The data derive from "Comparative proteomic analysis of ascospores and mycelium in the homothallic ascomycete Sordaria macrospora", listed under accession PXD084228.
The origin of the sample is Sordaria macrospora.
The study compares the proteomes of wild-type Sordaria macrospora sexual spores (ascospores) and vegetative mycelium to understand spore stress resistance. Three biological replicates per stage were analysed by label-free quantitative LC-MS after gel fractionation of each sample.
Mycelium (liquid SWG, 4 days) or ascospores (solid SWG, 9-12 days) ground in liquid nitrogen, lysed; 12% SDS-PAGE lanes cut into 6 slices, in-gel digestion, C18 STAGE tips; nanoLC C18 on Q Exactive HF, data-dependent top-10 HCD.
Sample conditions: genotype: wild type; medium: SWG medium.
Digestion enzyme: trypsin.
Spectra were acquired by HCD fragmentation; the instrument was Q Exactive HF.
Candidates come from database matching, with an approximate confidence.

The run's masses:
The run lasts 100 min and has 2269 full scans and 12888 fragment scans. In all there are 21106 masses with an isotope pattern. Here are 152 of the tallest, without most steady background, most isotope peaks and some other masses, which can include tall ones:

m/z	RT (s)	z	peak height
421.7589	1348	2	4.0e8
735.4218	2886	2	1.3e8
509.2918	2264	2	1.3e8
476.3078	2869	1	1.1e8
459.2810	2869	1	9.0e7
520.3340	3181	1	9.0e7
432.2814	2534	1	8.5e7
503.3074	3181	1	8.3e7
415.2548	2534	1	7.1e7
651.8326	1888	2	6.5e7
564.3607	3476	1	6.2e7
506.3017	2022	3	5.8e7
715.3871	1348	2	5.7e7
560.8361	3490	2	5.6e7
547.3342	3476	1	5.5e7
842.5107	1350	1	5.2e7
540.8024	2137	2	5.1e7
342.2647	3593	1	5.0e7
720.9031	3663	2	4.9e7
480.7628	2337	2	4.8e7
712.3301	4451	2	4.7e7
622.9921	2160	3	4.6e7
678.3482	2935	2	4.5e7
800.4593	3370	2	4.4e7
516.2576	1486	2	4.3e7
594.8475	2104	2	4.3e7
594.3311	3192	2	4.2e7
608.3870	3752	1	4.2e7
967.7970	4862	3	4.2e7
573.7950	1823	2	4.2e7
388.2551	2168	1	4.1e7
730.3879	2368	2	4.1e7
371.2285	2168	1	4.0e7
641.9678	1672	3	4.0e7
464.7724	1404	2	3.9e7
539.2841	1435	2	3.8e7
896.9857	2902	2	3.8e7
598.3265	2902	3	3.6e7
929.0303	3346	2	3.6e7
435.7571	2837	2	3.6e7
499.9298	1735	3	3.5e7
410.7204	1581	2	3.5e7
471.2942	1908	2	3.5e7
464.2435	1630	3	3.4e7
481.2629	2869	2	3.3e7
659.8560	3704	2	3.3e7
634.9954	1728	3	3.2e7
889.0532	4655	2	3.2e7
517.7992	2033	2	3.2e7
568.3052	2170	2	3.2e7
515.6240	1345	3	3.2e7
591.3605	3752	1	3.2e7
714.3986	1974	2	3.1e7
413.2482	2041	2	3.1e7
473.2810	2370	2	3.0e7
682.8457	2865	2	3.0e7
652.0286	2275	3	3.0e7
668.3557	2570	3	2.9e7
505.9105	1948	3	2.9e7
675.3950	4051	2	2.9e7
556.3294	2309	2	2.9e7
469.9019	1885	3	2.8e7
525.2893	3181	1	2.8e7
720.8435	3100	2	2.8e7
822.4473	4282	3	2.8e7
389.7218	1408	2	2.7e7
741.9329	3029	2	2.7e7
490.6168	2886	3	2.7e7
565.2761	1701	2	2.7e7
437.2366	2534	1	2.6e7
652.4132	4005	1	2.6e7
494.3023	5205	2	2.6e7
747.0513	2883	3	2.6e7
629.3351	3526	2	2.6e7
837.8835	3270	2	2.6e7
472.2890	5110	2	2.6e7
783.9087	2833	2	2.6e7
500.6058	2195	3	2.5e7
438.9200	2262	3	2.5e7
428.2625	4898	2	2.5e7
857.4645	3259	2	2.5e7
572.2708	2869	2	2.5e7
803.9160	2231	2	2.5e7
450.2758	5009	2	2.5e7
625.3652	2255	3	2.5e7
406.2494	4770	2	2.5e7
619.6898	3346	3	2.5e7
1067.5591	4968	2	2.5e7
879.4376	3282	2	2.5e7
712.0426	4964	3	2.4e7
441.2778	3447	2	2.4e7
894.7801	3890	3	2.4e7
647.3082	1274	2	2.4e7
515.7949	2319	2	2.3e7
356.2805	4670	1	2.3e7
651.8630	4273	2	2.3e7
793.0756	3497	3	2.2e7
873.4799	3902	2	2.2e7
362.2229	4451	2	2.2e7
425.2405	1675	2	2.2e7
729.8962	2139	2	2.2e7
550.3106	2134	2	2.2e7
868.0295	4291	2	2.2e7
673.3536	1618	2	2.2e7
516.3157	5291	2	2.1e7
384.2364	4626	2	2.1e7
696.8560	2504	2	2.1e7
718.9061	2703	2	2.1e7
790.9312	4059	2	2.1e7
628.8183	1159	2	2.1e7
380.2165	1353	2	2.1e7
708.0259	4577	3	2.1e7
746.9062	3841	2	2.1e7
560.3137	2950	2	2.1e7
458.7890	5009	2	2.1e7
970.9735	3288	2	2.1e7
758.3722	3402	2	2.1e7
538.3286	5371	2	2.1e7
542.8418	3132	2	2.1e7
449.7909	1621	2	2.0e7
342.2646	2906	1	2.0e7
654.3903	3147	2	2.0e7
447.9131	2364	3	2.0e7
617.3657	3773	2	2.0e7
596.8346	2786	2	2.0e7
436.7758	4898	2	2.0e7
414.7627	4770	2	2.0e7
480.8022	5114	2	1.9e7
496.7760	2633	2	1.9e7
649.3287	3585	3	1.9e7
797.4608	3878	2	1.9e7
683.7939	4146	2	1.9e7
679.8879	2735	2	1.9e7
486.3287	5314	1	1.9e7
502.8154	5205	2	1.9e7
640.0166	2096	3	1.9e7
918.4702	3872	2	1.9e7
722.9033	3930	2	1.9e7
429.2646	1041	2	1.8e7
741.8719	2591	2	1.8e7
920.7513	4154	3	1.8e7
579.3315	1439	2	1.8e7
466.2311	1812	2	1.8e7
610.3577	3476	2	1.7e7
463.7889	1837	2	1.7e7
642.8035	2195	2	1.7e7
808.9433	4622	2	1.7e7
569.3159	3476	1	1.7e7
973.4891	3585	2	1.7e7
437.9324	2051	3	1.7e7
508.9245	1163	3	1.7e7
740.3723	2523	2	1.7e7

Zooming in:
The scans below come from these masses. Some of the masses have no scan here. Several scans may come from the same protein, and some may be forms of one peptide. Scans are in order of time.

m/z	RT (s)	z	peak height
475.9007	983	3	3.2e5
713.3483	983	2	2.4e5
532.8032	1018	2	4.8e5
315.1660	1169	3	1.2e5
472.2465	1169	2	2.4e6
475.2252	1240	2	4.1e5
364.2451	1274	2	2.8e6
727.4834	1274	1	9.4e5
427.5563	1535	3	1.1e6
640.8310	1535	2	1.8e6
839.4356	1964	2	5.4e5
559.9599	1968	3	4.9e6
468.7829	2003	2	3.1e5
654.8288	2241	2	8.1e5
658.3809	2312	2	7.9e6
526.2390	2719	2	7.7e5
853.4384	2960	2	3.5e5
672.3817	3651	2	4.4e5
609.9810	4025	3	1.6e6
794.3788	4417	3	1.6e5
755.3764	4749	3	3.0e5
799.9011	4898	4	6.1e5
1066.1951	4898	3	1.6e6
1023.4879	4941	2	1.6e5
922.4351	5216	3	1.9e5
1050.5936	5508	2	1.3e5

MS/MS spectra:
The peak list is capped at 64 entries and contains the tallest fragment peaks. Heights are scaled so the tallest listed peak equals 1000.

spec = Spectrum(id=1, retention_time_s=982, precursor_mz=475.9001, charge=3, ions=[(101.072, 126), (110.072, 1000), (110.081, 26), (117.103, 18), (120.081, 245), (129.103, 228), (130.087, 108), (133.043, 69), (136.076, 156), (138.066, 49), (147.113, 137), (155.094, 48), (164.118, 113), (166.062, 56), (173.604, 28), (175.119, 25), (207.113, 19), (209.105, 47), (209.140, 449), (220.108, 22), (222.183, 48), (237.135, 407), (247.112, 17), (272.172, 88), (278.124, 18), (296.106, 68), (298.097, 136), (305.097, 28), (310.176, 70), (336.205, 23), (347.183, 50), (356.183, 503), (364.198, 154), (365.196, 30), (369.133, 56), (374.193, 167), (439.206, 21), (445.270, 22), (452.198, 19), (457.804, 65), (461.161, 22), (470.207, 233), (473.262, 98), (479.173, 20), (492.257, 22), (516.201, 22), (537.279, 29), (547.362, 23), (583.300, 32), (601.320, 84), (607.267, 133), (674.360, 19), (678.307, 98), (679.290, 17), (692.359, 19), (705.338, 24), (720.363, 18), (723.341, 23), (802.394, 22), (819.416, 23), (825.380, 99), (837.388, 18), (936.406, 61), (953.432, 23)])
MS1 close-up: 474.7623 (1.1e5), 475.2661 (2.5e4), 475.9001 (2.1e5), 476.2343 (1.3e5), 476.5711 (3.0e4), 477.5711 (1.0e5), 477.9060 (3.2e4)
Fragment ions:
101.072: immonium Q
110.072: immonium H
120.081: immonium F
129.103: y1-H2O
130.087: y1-NH3
133.043: immonium C(cam)
136.076: immonium Y
147.113: y1
209.105: int. AH
209.140: a2
237.135: b2
298.097: int. HC(cam)
310.176: y2
336.205: int. VHV
356.183: b3-H2O
365.196: int. HVQ
369.133: int. AHC(cam)
374.193: b3
445.270: a4
452.198: y3-H2O
461.161: int. HC(cam)Y
470.207: y3
473.262: b4
516.201: int. FAHC(cam)
601.320: b5
607.267: y4
678.307: y5
802.394: b7-NH3
825.380: y6
936.406: y7-NH3
953.432: y7
Potential peptides:
* HVHVQFAHC(cam)YK - 99%

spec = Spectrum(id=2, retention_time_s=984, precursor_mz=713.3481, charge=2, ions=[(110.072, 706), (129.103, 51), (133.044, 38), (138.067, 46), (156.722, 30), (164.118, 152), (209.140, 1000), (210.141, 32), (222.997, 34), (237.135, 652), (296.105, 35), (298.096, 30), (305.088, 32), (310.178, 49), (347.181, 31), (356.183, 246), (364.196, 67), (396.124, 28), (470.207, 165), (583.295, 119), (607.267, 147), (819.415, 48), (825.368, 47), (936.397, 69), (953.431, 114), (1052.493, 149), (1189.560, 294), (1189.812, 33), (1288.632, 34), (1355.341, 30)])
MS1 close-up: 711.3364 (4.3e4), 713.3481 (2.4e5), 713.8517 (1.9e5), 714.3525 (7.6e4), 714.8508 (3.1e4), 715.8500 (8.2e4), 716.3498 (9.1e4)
Same neutral mass as scan 1, in a different charge state and at about the same time. Shared peaks include that scan's b2, y2, y3, y4, y6 and y7.
Fragment ions:
110.072: immonium H
129.103: y1-H2O
133.044: immonium C(cam)
209.140: a2
210.141: a2 isotope
237.135: b2
298.096: int. HC(cam)
310.178: y2
356.183: b3-H2O
470.207: y3
607.267: y4
819.415: b7
825.368: y6
936.397: y7-NH3
953.431: y7
1052.493: y8
1189.560: y9
1288.632: y10
Potential peptides:
* HVHVQFAHC(cam)YK - 99%

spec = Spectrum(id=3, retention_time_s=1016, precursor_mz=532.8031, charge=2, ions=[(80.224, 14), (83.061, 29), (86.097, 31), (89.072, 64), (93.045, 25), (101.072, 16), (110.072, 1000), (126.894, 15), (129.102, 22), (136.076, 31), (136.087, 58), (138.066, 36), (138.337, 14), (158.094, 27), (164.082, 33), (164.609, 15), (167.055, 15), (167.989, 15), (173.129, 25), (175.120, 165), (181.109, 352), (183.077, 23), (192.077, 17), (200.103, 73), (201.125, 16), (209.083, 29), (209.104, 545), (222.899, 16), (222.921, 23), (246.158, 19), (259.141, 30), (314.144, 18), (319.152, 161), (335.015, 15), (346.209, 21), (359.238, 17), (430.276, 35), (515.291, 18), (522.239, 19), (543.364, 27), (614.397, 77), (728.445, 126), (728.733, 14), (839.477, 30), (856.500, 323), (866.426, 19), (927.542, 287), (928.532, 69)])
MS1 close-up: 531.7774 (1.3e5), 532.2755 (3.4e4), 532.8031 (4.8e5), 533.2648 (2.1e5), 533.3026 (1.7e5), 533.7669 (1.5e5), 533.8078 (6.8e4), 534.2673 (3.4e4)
Fragment ions:
86.097: immonium L/I
101.072: immonium Q
110.072: immonium H
158.094: y1-NH3
175.120: y1
181.109: a2
200.103: int. AQ
209.104: b2
246.158: y2
314.144: int. AQN
319.152: b3-H2O
359.238: y3
430.276: y4
522.239: b5
543.364: y5
614.397: y6
728.445: y7
839.477: y8-NH3
856.500: y8
927.542: y9
Potential peptides:
* HAQNALALAR - 99%

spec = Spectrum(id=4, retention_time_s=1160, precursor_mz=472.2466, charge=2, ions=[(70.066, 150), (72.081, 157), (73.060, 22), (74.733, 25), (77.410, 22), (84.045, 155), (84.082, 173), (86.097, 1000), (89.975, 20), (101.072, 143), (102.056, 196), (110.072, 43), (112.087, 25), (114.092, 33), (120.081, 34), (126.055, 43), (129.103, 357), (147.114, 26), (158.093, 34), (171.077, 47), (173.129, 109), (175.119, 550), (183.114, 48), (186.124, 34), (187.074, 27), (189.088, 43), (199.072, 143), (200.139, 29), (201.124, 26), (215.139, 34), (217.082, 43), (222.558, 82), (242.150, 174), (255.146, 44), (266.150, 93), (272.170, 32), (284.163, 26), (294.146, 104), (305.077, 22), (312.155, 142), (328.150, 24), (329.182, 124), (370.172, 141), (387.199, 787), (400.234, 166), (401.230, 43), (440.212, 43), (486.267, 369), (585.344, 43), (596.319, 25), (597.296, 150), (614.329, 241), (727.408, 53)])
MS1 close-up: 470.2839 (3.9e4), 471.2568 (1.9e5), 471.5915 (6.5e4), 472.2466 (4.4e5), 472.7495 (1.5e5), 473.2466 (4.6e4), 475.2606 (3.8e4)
Fragment ions:
70.066: immonium P
72.081: immonium V
84.045: immonium E-H2O
86.097: immonium L/I
101.072: immonium Q
102.056: a1
112.087: immonium R-NH3
158.093: y1-NH3
173.129: int. SL-CO
175.119: y1
183.114: int. SL-H2O
189.088: a2
199.072: b2-H2O
201.124: int. SL
217.082: b2
242.150: int. LQ
312.155: b3-H2O
329.182: int. SLQ
370.172: y3-NH3
387.199: y3
440.212: b4-H2O
486.267: y4
596.319: y5-H2O
597.296: y5-NH3
614.329: y5
727.408: y6
Potential peptides:
* ESLQVPDR - 99%

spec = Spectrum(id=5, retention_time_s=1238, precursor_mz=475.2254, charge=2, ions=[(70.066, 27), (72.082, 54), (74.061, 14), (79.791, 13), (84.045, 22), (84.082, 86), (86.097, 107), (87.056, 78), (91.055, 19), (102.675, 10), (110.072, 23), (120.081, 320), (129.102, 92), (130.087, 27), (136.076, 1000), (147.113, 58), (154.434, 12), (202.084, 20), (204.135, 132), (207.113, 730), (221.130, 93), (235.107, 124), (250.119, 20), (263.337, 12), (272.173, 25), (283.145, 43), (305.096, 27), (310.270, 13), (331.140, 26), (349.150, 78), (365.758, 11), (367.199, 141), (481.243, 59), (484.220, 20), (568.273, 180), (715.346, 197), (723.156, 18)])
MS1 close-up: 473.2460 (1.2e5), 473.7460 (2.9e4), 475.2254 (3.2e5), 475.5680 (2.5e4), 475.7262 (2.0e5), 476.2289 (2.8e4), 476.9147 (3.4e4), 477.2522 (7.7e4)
Fragment ions:
84.082: immonium K-NH3
87.056: immonium N
120.081: immonium F
129.102: y1-H2O
130.087: y1-NH3
136.076: immonium Y
147.113: y1
202.084: int. SN
204.135: y2
207.113: a2
235.107: b2
331.140: int. FSN-H2O
349.150: int. FSN
367.199: y3
481.243: y4
568.273: y5
715.346: y6
Potential peptides:
* AYFSNYGK - 99%

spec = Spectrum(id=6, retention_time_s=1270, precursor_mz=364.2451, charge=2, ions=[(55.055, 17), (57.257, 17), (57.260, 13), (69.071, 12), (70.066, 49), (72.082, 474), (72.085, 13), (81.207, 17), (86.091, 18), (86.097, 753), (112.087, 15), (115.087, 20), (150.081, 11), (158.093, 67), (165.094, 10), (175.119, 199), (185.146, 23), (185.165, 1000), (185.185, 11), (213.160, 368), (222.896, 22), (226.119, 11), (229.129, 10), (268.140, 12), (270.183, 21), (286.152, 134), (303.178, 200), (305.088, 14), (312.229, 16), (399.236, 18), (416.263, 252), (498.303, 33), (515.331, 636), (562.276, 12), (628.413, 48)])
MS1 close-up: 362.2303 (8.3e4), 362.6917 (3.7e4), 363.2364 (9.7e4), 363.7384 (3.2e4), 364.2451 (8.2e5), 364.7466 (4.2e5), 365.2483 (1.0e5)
Fragment ions:
72.082: immonium V
86.097: immonium L/I
112.087: immonium R-NH3
158.093: y1-NH3
175.119: y1
185.165: a2
213.160: b2
229.129: y2-NH3
270.183: int. VIG
286.152: y3-NH3
303.178: y3
312.229: b3
399.236: y4-NH3
416.263: y4
498.303: y5-NH3
515.331: y5
628.413: y6
Potential peptides:
* VIVIGAR - 99%

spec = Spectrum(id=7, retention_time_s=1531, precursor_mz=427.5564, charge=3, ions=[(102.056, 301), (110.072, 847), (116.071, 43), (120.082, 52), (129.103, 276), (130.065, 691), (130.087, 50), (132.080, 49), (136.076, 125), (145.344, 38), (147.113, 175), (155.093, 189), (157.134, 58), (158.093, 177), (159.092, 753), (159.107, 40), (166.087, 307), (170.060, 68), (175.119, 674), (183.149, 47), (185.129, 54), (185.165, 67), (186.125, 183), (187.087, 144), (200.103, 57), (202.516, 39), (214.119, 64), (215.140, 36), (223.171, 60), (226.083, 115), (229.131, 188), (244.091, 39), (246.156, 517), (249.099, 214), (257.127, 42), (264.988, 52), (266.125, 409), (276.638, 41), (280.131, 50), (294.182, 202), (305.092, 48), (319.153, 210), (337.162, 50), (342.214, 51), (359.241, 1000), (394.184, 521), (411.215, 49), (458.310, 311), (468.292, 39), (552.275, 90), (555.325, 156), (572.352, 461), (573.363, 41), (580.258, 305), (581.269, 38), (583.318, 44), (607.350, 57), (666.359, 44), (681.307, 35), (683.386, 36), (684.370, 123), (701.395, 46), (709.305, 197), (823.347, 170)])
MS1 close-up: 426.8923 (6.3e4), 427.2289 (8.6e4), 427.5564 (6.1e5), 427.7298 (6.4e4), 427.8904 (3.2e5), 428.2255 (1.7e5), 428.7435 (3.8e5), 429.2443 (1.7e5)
Fragment ions:
102.056: immonium E
110.072: immonium H
157.134: int. LA-CO
158.093: y1-NH3
159.092: immonium W
175.119: y1
185.129: int. LA
186.125: int. NV-CO
200.103: int. QA
214.119: int. NV
226.083: int. EN-H2O
229.131: y2-NH3
244.091: int. EN
246.156: y2
249.099: b2-NH3
257.127: int. QAG
266.125: b2
319.153: b3-H2O
337.162: b3
342.214: y3-NH3
359.241: y3
394.184: b4
458.310: y4
555.325: y5-NH3
572.352: y5
580.258: b5
681.307: a6
683.386: y6-H2O
684.370: y6-NH3
701.395: y6
709.305: b6
823.347: b7
Potential peptides:
* HQAGWENVLAR - 99%

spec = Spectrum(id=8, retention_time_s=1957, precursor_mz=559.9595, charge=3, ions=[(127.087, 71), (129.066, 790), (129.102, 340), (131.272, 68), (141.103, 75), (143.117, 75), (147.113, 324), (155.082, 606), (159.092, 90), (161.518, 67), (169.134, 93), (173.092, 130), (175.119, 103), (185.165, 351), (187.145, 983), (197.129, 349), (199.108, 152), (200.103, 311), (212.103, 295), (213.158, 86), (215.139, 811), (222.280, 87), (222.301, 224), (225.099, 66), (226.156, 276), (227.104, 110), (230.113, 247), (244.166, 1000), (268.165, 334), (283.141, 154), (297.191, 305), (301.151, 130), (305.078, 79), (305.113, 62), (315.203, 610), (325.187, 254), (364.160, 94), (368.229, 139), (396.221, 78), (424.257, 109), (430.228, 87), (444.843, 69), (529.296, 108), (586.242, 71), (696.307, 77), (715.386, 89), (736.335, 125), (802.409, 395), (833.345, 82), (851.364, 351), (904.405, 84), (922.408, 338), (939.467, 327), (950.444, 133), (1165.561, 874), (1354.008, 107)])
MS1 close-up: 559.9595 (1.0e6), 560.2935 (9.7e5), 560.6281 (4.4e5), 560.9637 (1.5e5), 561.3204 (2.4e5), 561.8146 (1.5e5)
Fragment ions:
129.066: b2
129.102: y1-H2O
147.113: y1
159.092: immonium W
200.103: b3
212.103: int. GAT-H2O
226.156: y2-H2O
230.113: int. GAT
244.166: y2
283.141: b4-H2O
297.191: y3-H2O
301.151: b4
315.203: y3
364.160: int. PEH
396.221: b5-H2O
430.228: y4
529.296: y5
715.386: y6
802.409: y7
939.467: y8
1165.561: y10
Potential peptides:
* AGATLVPEHSWVDAPK - 99%

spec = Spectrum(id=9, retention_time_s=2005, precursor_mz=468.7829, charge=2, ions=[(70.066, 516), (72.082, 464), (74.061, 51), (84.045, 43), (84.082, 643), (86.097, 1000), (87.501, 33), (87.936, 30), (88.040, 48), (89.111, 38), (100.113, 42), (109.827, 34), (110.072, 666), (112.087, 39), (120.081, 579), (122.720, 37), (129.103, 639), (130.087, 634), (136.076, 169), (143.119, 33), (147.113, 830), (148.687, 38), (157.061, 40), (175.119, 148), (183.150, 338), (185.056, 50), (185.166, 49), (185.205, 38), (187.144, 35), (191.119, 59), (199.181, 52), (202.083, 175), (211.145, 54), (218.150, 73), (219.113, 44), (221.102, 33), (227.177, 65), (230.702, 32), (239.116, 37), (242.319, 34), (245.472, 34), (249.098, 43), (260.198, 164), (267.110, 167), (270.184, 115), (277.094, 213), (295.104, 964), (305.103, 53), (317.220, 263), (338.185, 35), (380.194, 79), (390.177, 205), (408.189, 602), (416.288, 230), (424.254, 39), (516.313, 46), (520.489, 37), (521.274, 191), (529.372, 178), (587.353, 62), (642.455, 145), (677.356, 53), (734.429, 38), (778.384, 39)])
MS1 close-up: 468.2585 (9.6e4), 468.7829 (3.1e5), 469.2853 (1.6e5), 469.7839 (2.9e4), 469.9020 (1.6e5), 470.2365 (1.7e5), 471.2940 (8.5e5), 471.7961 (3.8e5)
Fragment ions:
72.082: immonium V
84.045: immonium E-H2O
84.082: immonium K-NH3
86.097: immonium L/I
110.072: immonium H
129.103: y1-H2O
130.087: y1-NH3
147.113: y1
199.181: int. II-CO
227.177: int. II
260.198: y2
267.110: a2
270.184: int. IVG
277.094: b2-H2O
295.104: b2
317.220: y3
380.194: a3
390.177: b3-H2O
408.189: b3
416.288: y4
521.274: b4
529.372: y5
642.455: y6
677.356: b6
Potential peptides:
* (fo)-EHIIVGLK - 80%

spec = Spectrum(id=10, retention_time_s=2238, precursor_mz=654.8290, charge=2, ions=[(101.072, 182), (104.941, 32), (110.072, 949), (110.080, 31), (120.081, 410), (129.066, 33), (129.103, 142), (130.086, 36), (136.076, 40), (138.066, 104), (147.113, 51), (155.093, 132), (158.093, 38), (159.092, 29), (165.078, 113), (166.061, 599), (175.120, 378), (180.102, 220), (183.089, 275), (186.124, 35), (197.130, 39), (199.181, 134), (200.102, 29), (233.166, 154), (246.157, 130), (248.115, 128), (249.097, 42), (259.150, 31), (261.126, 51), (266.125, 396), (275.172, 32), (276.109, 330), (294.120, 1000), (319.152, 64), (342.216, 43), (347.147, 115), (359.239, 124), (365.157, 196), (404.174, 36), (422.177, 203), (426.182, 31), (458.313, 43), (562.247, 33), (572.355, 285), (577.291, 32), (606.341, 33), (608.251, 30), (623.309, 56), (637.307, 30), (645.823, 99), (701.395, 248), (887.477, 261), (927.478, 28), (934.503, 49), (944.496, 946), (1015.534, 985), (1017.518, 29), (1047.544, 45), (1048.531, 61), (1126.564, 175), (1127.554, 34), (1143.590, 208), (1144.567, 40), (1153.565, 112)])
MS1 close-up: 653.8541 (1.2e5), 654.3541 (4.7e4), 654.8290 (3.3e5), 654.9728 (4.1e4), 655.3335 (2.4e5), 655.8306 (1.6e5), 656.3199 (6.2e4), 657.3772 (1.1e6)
Compared with scan 7, the neutral mass is about 28.00 Da heavier. The peaks in common include that scan's y1, y2, y3, y4, y5 and y6. Shifted by that mass: that scan's b2 to 294.120, b3 to 365.157, b4 to 422.177, b5 to 608.251.
Fragment ions:
101.072: immonium Q
110.072: immonium H
129.066: int. AG
138.066: a1
158.093: y1-NH3
159.092: immonium W
166.061: b1
175.120: y1
200.102: int. QA
246.157: y2
266.125: a2
276.109: b2-H2O
294.120: b2
342.216: y3-NH3
347.147: b3-H2O
359.239: y3
365.157: b3
404.174: b4-H2O
422.177: b4
426.182: b7 2+
458.313: y4
572.355: y5
608.251: b5
645.823: prec-H2O 2+
701.395: y6
887.477: y7
927.478: y8-NH3
944.496: y8
1015.534: y9
1126.564: y10-NH3
1143.590: y10
Potential peptides:
* (fo)-HQAGWENVLAR - 90%

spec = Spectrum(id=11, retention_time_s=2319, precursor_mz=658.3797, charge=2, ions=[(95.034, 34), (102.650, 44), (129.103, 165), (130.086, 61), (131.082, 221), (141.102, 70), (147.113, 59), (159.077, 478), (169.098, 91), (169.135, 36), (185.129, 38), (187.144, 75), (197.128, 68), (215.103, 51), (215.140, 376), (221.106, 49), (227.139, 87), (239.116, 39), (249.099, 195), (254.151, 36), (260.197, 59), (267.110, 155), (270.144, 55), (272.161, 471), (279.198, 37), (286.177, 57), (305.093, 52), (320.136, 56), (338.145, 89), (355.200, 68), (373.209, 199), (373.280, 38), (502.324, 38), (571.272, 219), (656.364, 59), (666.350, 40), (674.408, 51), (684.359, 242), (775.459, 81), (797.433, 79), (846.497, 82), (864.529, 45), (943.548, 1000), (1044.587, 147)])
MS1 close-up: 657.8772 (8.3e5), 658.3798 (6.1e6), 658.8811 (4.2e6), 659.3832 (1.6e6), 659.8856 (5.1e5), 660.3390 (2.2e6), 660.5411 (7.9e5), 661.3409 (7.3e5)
Fragment ions:
129.103: y1-H2O
130.086: y1-NH3
131.082: a2
141.102: int. PA-CO
147.113: y1
159.077: b2
169.098: int. PA
185.129: int. AL
187.144: int. LT-CO
197.128: int. LT-H2O
215.140: int. LT
254.151: b3-H2O
260.197: y2
270.144: int. TPA
272.161: b3
286.177: int. ALT
355.200: b4-H2O
373.209: b4
373.280: y3
502.324: y4
571.272: int. PATTAE
674.408: y6
775.459: y7
846.497: y8
943.548: y9
1044.587: y10
Potential peptides:
* SALTPATTAELIK - 99%

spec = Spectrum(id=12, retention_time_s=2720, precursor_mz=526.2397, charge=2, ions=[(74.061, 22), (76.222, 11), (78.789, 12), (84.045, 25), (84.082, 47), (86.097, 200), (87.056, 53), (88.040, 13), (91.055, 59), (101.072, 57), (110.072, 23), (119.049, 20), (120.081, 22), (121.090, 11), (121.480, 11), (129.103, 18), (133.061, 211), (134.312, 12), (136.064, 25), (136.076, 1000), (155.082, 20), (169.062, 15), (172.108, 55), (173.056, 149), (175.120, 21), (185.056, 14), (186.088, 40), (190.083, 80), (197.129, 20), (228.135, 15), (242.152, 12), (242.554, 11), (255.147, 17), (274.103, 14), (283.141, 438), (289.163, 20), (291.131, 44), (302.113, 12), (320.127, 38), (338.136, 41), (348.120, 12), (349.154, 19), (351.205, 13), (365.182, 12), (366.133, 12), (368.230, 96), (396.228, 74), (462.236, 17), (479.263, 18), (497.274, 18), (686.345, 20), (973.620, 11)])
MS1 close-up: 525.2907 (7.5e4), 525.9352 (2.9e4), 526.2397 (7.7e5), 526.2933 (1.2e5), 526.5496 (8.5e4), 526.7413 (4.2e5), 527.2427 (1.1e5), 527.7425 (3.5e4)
Fragment ions: nothing assigned
Potential peptides: unidentified

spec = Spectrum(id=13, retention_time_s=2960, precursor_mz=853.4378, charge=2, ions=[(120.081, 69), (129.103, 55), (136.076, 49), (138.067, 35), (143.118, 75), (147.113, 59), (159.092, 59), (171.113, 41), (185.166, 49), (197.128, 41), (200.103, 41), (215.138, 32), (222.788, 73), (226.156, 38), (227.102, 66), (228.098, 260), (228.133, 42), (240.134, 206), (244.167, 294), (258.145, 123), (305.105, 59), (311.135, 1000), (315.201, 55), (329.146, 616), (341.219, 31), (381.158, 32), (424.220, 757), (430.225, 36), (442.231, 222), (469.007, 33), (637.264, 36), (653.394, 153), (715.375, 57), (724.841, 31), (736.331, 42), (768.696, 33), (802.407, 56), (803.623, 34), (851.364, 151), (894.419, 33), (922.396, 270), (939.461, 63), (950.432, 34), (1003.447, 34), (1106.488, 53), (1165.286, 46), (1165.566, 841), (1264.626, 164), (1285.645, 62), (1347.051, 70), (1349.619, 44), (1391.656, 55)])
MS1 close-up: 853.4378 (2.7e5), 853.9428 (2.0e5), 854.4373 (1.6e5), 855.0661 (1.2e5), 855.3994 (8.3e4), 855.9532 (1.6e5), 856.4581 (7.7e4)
Compared with scan 8, this peptide measures about 28.00 Da heavier. The peaks in common include that scan's y1, y2, y3, y4, y6, y7, y8 and y10. Shifted by that mass: that scan's b4 to 329.146.
Fragment ions:
129.103: y1-H2O
147.113: y1
159.092: immonium W
197.128: int. VP
200.103: a3
215.138: int. TL
226.156: y2-H2O
227.102: int. PE
228.098: b3
244.167: y2
311.135: b4-H2O
315.201: y3
329.146: b4
424.220: b5-H2O
430.225: y4
442.231: b5
715.375: y6
802.407: y7
939.461: y8
1165.566: y10
1264.626: y11
1391.656: b13
Potential peptides:
* (fo)-AGATLVPEHSWVDAPK - 90%

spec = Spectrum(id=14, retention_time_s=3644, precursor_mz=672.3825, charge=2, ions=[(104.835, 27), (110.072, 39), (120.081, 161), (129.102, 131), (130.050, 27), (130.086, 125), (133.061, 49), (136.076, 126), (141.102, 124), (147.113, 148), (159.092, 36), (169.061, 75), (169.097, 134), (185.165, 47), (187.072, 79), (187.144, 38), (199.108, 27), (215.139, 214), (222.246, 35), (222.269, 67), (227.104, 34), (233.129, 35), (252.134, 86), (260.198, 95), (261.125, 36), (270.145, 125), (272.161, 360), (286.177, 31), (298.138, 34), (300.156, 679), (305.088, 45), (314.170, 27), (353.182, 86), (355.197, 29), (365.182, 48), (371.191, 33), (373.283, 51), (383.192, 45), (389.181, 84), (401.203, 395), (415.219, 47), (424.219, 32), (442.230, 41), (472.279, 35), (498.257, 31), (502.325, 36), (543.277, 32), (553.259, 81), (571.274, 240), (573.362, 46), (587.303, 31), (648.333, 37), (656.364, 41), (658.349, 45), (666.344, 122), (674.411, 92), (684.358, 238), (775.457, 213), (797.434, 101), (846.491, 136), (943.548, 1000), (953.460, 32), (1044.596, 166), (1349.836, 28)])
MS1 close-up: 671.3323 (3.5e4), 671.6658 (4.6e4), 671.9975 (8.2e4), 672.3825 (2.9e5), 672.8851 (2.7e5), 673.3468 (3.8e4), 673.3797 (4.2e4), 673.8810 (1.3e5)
Against scan 11, the neutral mass is about 28.01 Da heavier. Recurring here: scan 11's y2, y3, y4, y6, y7, y8, y9 and y10.
Fragment ions:
129.102: y1-H2O
130.086: y1-NH3
141.102: int. PA-CO
147.113: y1
169.061: b2-H2O
169.097: int. PA
187.072: b2
187.144: int. LT-CO
199.108: int. TP
215.139: int. LT
252.134: int. TPA-H2O
260.198: y2
270.145: int. TPA
272.161: a3
286.177: int. ALT
300.156: b3
314.170: int. AEL
371.191: int. TPAT
373.283: y3
383.192: b4-H2O
401.203: b4
415.219: int. TAEL
442.230: int. PATTA
472.279: y9 2+
498.257: b5
502.325: y4
571.274: int. PATTAE
573.362: y5
674.411: y6
775.457: y7
846.491: y8
943.548: y9
953.460: b10-H2O
1044.596: y10
Potential peptides:
* (fo)-SALTPATTAELIK - 90%

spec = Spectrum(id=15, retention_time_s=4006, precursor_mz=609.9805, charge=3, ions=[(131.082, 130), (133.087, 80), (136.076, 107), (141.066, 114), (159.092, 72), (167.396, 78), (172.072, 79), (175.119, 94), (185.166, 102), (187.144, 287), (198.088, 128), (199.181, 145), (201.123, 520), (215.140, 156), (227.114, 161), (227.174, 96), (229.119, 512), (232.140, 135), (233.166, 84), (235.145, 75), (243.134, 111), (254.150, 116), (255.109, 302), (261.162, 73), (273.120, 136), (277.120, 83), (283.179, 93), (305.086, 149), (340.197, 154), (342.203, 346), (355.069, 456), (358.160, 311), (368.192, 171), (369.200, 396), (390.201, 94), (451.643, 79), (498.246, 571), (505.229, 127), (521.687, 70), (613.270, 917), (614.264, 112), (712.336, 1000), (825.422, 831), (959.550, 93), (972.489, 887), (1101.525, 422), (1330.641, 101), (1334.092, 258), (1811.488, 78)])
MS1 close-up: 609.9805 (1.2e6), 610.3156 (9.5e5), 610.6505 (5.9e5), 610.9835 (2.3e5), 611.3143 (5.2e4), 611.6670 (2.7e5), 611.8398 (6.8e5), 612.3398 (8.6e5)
Fragment ions:
172.072: b3
175.119: y1
187.144: int. TL-CO
199.181: int. LL-CO
201.123: int. LD-CO
215.140: int. TL
227.174: int. LL
229.119: int. LD
232.140: y2
233.166: int. FL-CO
243.134: int. LE
255.109: b4-H2O
261.162: int. FL
273.120: b4
277.120: int. EF
342.203: int. LLD
358.160: int. DLE
368.192: b5-H2O
369.200: y3
390.201: int. LEF
498.246: y4
505.229: int. DLEF
613.270: y5
712.336: y6
825.422: y7
972.489: y8
1101.525: y9
Potential peptides:
* GGGTLLDLEFLVDEHGR - 99%

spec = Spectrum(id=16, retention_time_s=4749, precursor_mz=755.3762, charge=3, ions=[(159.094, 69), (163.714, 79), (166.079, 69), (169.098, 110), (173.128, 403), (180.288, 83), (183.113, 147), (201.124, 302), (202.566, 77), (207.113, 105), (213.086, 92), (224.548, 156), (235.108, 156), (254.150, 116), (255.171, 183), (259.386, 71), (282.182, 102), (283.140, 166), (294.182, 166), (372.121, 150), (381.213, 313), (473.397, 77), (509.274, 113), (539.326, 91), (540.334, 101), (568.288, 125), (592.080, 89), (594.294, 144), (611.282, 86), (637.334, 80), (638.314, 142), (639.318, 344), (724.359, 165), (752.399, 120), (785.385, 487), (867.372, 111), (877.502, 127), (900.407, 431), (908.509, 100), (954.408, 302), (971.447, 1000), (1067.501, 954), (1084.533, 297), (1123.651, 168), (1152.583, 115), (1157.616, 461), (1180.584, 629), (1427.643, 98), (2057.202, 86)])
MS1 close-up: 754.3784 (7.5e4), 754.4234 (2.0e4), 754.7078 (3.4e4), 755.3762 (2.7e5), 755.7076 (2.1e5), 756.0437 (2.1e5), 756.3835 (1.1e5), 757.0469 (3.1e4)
Fragment ions:
173.128: a2
183.113: b2-H2O
201.124: b2
207.113: int. SF-CO
235.108: int. SF
282.182: b3-H2O
294.182: y2
381.213: y3
509.274: y4
638.314: y5
724.359: b7
785.385: y6
900.407: y7
954.408: y8-NH3
971.447: y8
1067.501: b10
1084.533: y9
1152.583: a11
1180.584: b11
Potential peptides:
* ISVGTEHIDDIIADFEQSFK - 99%

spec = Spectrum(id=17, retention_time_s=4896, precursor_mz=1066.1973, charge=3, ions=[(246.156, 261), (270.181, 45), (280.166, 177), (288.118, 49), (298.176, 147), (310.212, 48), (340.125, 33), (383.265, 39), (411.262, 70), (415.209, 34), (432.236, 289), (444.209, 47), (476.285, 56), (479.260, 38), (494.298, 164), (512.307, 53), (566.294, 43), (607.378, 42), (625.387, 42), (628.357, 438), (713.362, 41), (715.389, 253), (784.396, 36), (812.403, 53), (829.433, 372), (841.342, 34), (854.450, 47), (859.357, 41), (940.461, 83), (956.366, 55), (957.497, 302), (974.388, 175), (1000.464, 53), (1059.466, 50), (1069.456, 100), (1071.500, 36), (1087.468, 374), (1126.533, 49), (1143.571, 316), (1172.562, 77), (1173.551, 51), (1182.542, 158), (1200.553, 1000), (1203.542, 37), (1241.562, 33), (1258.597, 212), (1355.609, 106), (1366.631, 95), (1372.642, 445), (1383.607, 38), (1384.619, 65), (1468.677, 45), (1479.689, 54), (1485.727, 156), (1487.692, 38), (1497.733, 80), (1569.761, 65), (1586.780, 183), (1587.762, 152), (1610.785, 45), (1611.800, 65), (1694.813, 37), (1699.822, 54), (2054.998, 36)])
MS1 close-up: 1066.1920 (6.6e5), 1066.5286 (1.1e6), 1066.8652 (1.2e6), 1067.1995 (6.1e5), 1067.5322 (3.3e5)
Fragment ions:
246.156: y2
280.166: int. LPS-H2O
288.118: b3
298.176: int. LPS
340.125: int. SHD
411.262: int. LLPS
415.209: y3-NH3
432.236: y3
444.209: int. TLND
479.260: int. HDLL
512.307: int. PSLLT
628.357: y5
715.389: y6
812.403: y7-NH3
829.433: y7
841.342: b8-H2O
859.357: b8
940.461: y8-NH3
956.366: b9-H2O
957.497: y8
974.388: b9
1069.456: b10-H2O
1087.468: b10
1126.533: y9-NH3
1143.571: y9
1172.562: a11
1182.542: b11-H2O
1200.553: b11
1241.562: y10-NH3
1258.597: y10
1355.609: y11-NH3
1366.631: b13-H2O
1372.642: y11
1485.727: y12
1497.733: b14
1569.761: y13-NH3
1586.780: y13
Potential peptides:
* EASEAFSHDLLPSLLTLNDWQNSPVWAR - 99%

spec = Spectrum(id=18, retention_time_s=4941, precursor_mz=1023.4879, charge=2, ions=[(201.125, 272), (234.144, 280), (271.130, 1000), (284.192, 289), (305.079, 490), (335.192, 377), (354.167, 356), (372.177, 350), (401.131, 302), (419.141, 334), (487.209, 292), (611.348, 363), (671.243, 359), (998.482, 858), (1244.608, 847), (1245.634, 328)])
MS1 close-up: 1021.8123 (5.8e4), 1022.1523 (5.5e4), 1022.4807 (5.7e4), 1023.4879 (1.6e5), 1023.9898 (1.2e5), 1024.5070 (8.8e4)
Fragment ions:
234.144: y2
271.130: b2
335.192: y3
354.167: b3-H2O
372.177: b3
419.141: int. TDSD
487.209: b4
611.348: y5
671.243: b6-H2O
998.482: y8
Potential peptides:
* (fo)-EITDSDIFVNC(cam)IYLTSK - 40%

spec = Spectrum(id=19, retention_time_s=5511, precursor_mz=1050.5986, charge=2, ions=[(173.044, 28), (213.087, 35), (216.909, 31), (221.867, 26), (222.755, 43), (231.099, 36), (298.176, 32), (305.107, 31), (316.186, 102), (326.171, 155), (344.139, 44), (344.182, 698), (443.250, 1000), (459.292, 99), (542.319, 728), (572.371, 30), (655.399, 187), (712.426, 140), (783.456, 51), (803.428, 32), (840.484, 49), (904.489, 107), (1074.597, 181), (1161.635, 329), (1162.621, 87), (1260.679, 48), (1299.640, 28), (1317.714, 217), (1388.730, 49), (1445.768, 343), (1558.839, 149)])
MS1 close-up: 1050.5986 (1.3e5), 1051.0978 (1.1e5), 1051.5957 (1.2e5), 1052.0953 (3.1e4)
Fragment ions:
213.087: b2-H2O
231.099: b2
316.186: a3
326.171: b3-H2O
344.182: b3
443.250: b4
459.292: y4
542.319: b5
572.371: y5
655.399: b6
712.426: b7
783.456: b8
803.428: y7
840.484: b9
904.489: y8
1074.597: y10
1161.635: y11
1260.679: y12
1317.714: y13
1388.730: y14
1445.768: y15
1558.839: y16
Potential peptides:
* (ac)-STIVVIGAGVSGLTC(cam)ALQLAK - 99%

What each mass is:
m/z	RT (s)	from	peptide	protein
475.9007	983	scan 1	HVHVQFAHC(cam)YK	Saccharopine dehydrogenase [NAD(+), L-lysine-forming] (A0A8S8ZV45)
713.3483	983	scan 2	HVHVQFAHC(cam)YK	Saccharopine dehydrogenase [NAD(+), L-lysine-forming] (A0A8S8ZV45)
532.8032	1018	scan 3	HAQNALALAR	O-acetylhomoserine aminocarboxypropyltransferase (A0A8S8ZSU4)
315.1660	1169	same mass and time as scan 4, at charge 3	ESLQVPDR	Saccharopine dehydrogenase [NAD(+), L-lysine-forming] (A0A8S8ZV45)
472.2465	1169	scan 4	ESLQVPDR	Saccharopine dehydrogenase [NAD(+), L-lysine-forming] (A0A8S8ZV45)
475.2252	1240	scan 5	AYFSNYGK	Uncharacterized protein (A0A8S8ZR45)
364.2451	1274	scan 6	VIVIGAR	Saccharopine dehydrogenase [NAD(+), L-lysine-forming] (A0A8S8ZV45)
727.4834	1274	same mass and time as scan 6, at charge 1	VIVIGAR	Saccharopine dehydrogenase [NAD(+), L-lysine-forming] (A0A8S8ZV45)
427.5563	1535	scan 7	HQAGWENVLAR	Saccharopine dehydrogenase [NAD(+), L-lysine-forming] (A0A8S8ZV45)
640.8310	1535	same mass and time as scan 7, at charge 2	HQAGWENVLAR	Saccharopine dehydrogenase [NAD(+), L-lysine-forming] (A0A8S8ZV45)
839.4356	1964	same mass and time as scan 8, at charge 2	AGATLVPEHSWVDAPK	Saccharopine dehydrogenase [NAD(+), L-lysine-forming] (A0A8S8ZV45)
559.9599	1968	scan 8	AGATLVPEHSWVDAPK	Saccharopine dehydrogenase [NAD(+), L-lysine-forming] (A0A8S8ZV45)
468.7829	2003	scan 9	(fo)-EHIIVGLK (uncertain)	Saccharopine dehydrogenase [NAD(+), L-lysine-forming] (A0A8S8ZV45), if the peptide is right
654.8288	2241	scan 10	(fo)-HQAGWENVLAR	Saccharopine dehydrogenase [NAD(+), L-lysine-forming] (A0A8S8ZV45)
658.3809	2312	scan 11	SALTPATTAELIK	Saccharopine dehydrogenase [NAD(+), L-lysine-forming] (A0A8S8ZV45)
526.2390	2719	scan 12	no label	-
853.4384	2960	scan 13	(fo)-AGATLVPEHSWVDAPK	Saccharopine dehydrogenase [NAD(+), L-lysine-forming] (A0A8S8ZV45)
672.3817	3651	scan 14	(fo)-SALTPATTAELIK	Saccharopine dehydrogenase [NAD(+), L-lysine-forming] (A0A8S8ZV45)
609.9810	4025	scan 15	GGGTLLDLEFLVDEHGR	Saccharopine dehydrogenase [NAD(+), L-lysine-forming] (A0A8S8ZV45)
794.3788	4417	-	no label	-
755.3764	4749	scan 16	ISVGTEHIDDIIADFEQSFK	O-acetylhomoserine aminocarboxypropyltransferase (A0A8S8ZSU4)
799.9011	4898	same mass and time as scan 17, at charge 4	EASEAFSHDLLPSLLTLNDWQNSPVWAR	Saccharopine dehydrogenase [NAD(+), L-lysine-forming] (A0A8S8ZV45)
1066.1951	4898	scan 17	EASEAFSHDLLPSLLTLNDWQNSPVWAR	Saccharopine dehydrogenase [NAD(+), L-lysine-forming] (A0A8S8ZV45)
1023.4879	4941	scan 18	(fo)-EITDSDIFVNC(cam)IYLTSK (only a guess)	Saccharopine dehydrogenase [NAD(+), L-lysine-forming] (A0A8S8ZV45), if the peptide is right
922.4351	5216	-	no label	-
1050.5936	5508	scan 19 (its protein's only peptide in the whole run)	(ac)-STIVVIGAGVSGLTC(cam)ALQLAK	FAD dependent oxidoreductase domain-containing protein (A0A8S8ZVG6) (rests on one peptide)

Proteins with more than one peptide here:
- Scans 1, 2, 4, 6, 7, 8, 10, 11, 13, 14, 15 and 17: 8 peptides of Saccharopine dehydrogenase [NAD(+), L-lysine-forming] (SMACR_02849, A0A8S8ZV45). These scans cover residues 133-145, 168-183, 202-223, 227-243, 307-313, 374-381 and 440-467 of its 486 residues. Scans 9 and 18 may belong here too.
- Scans 3 and 16: 2 peptides of O-acetylhomoserine aminocarboxypropyltransferase (SMACR_02379, A0A8S8ZSU4). These scans cover residues 297-306 and 405-424 of its 454 residues.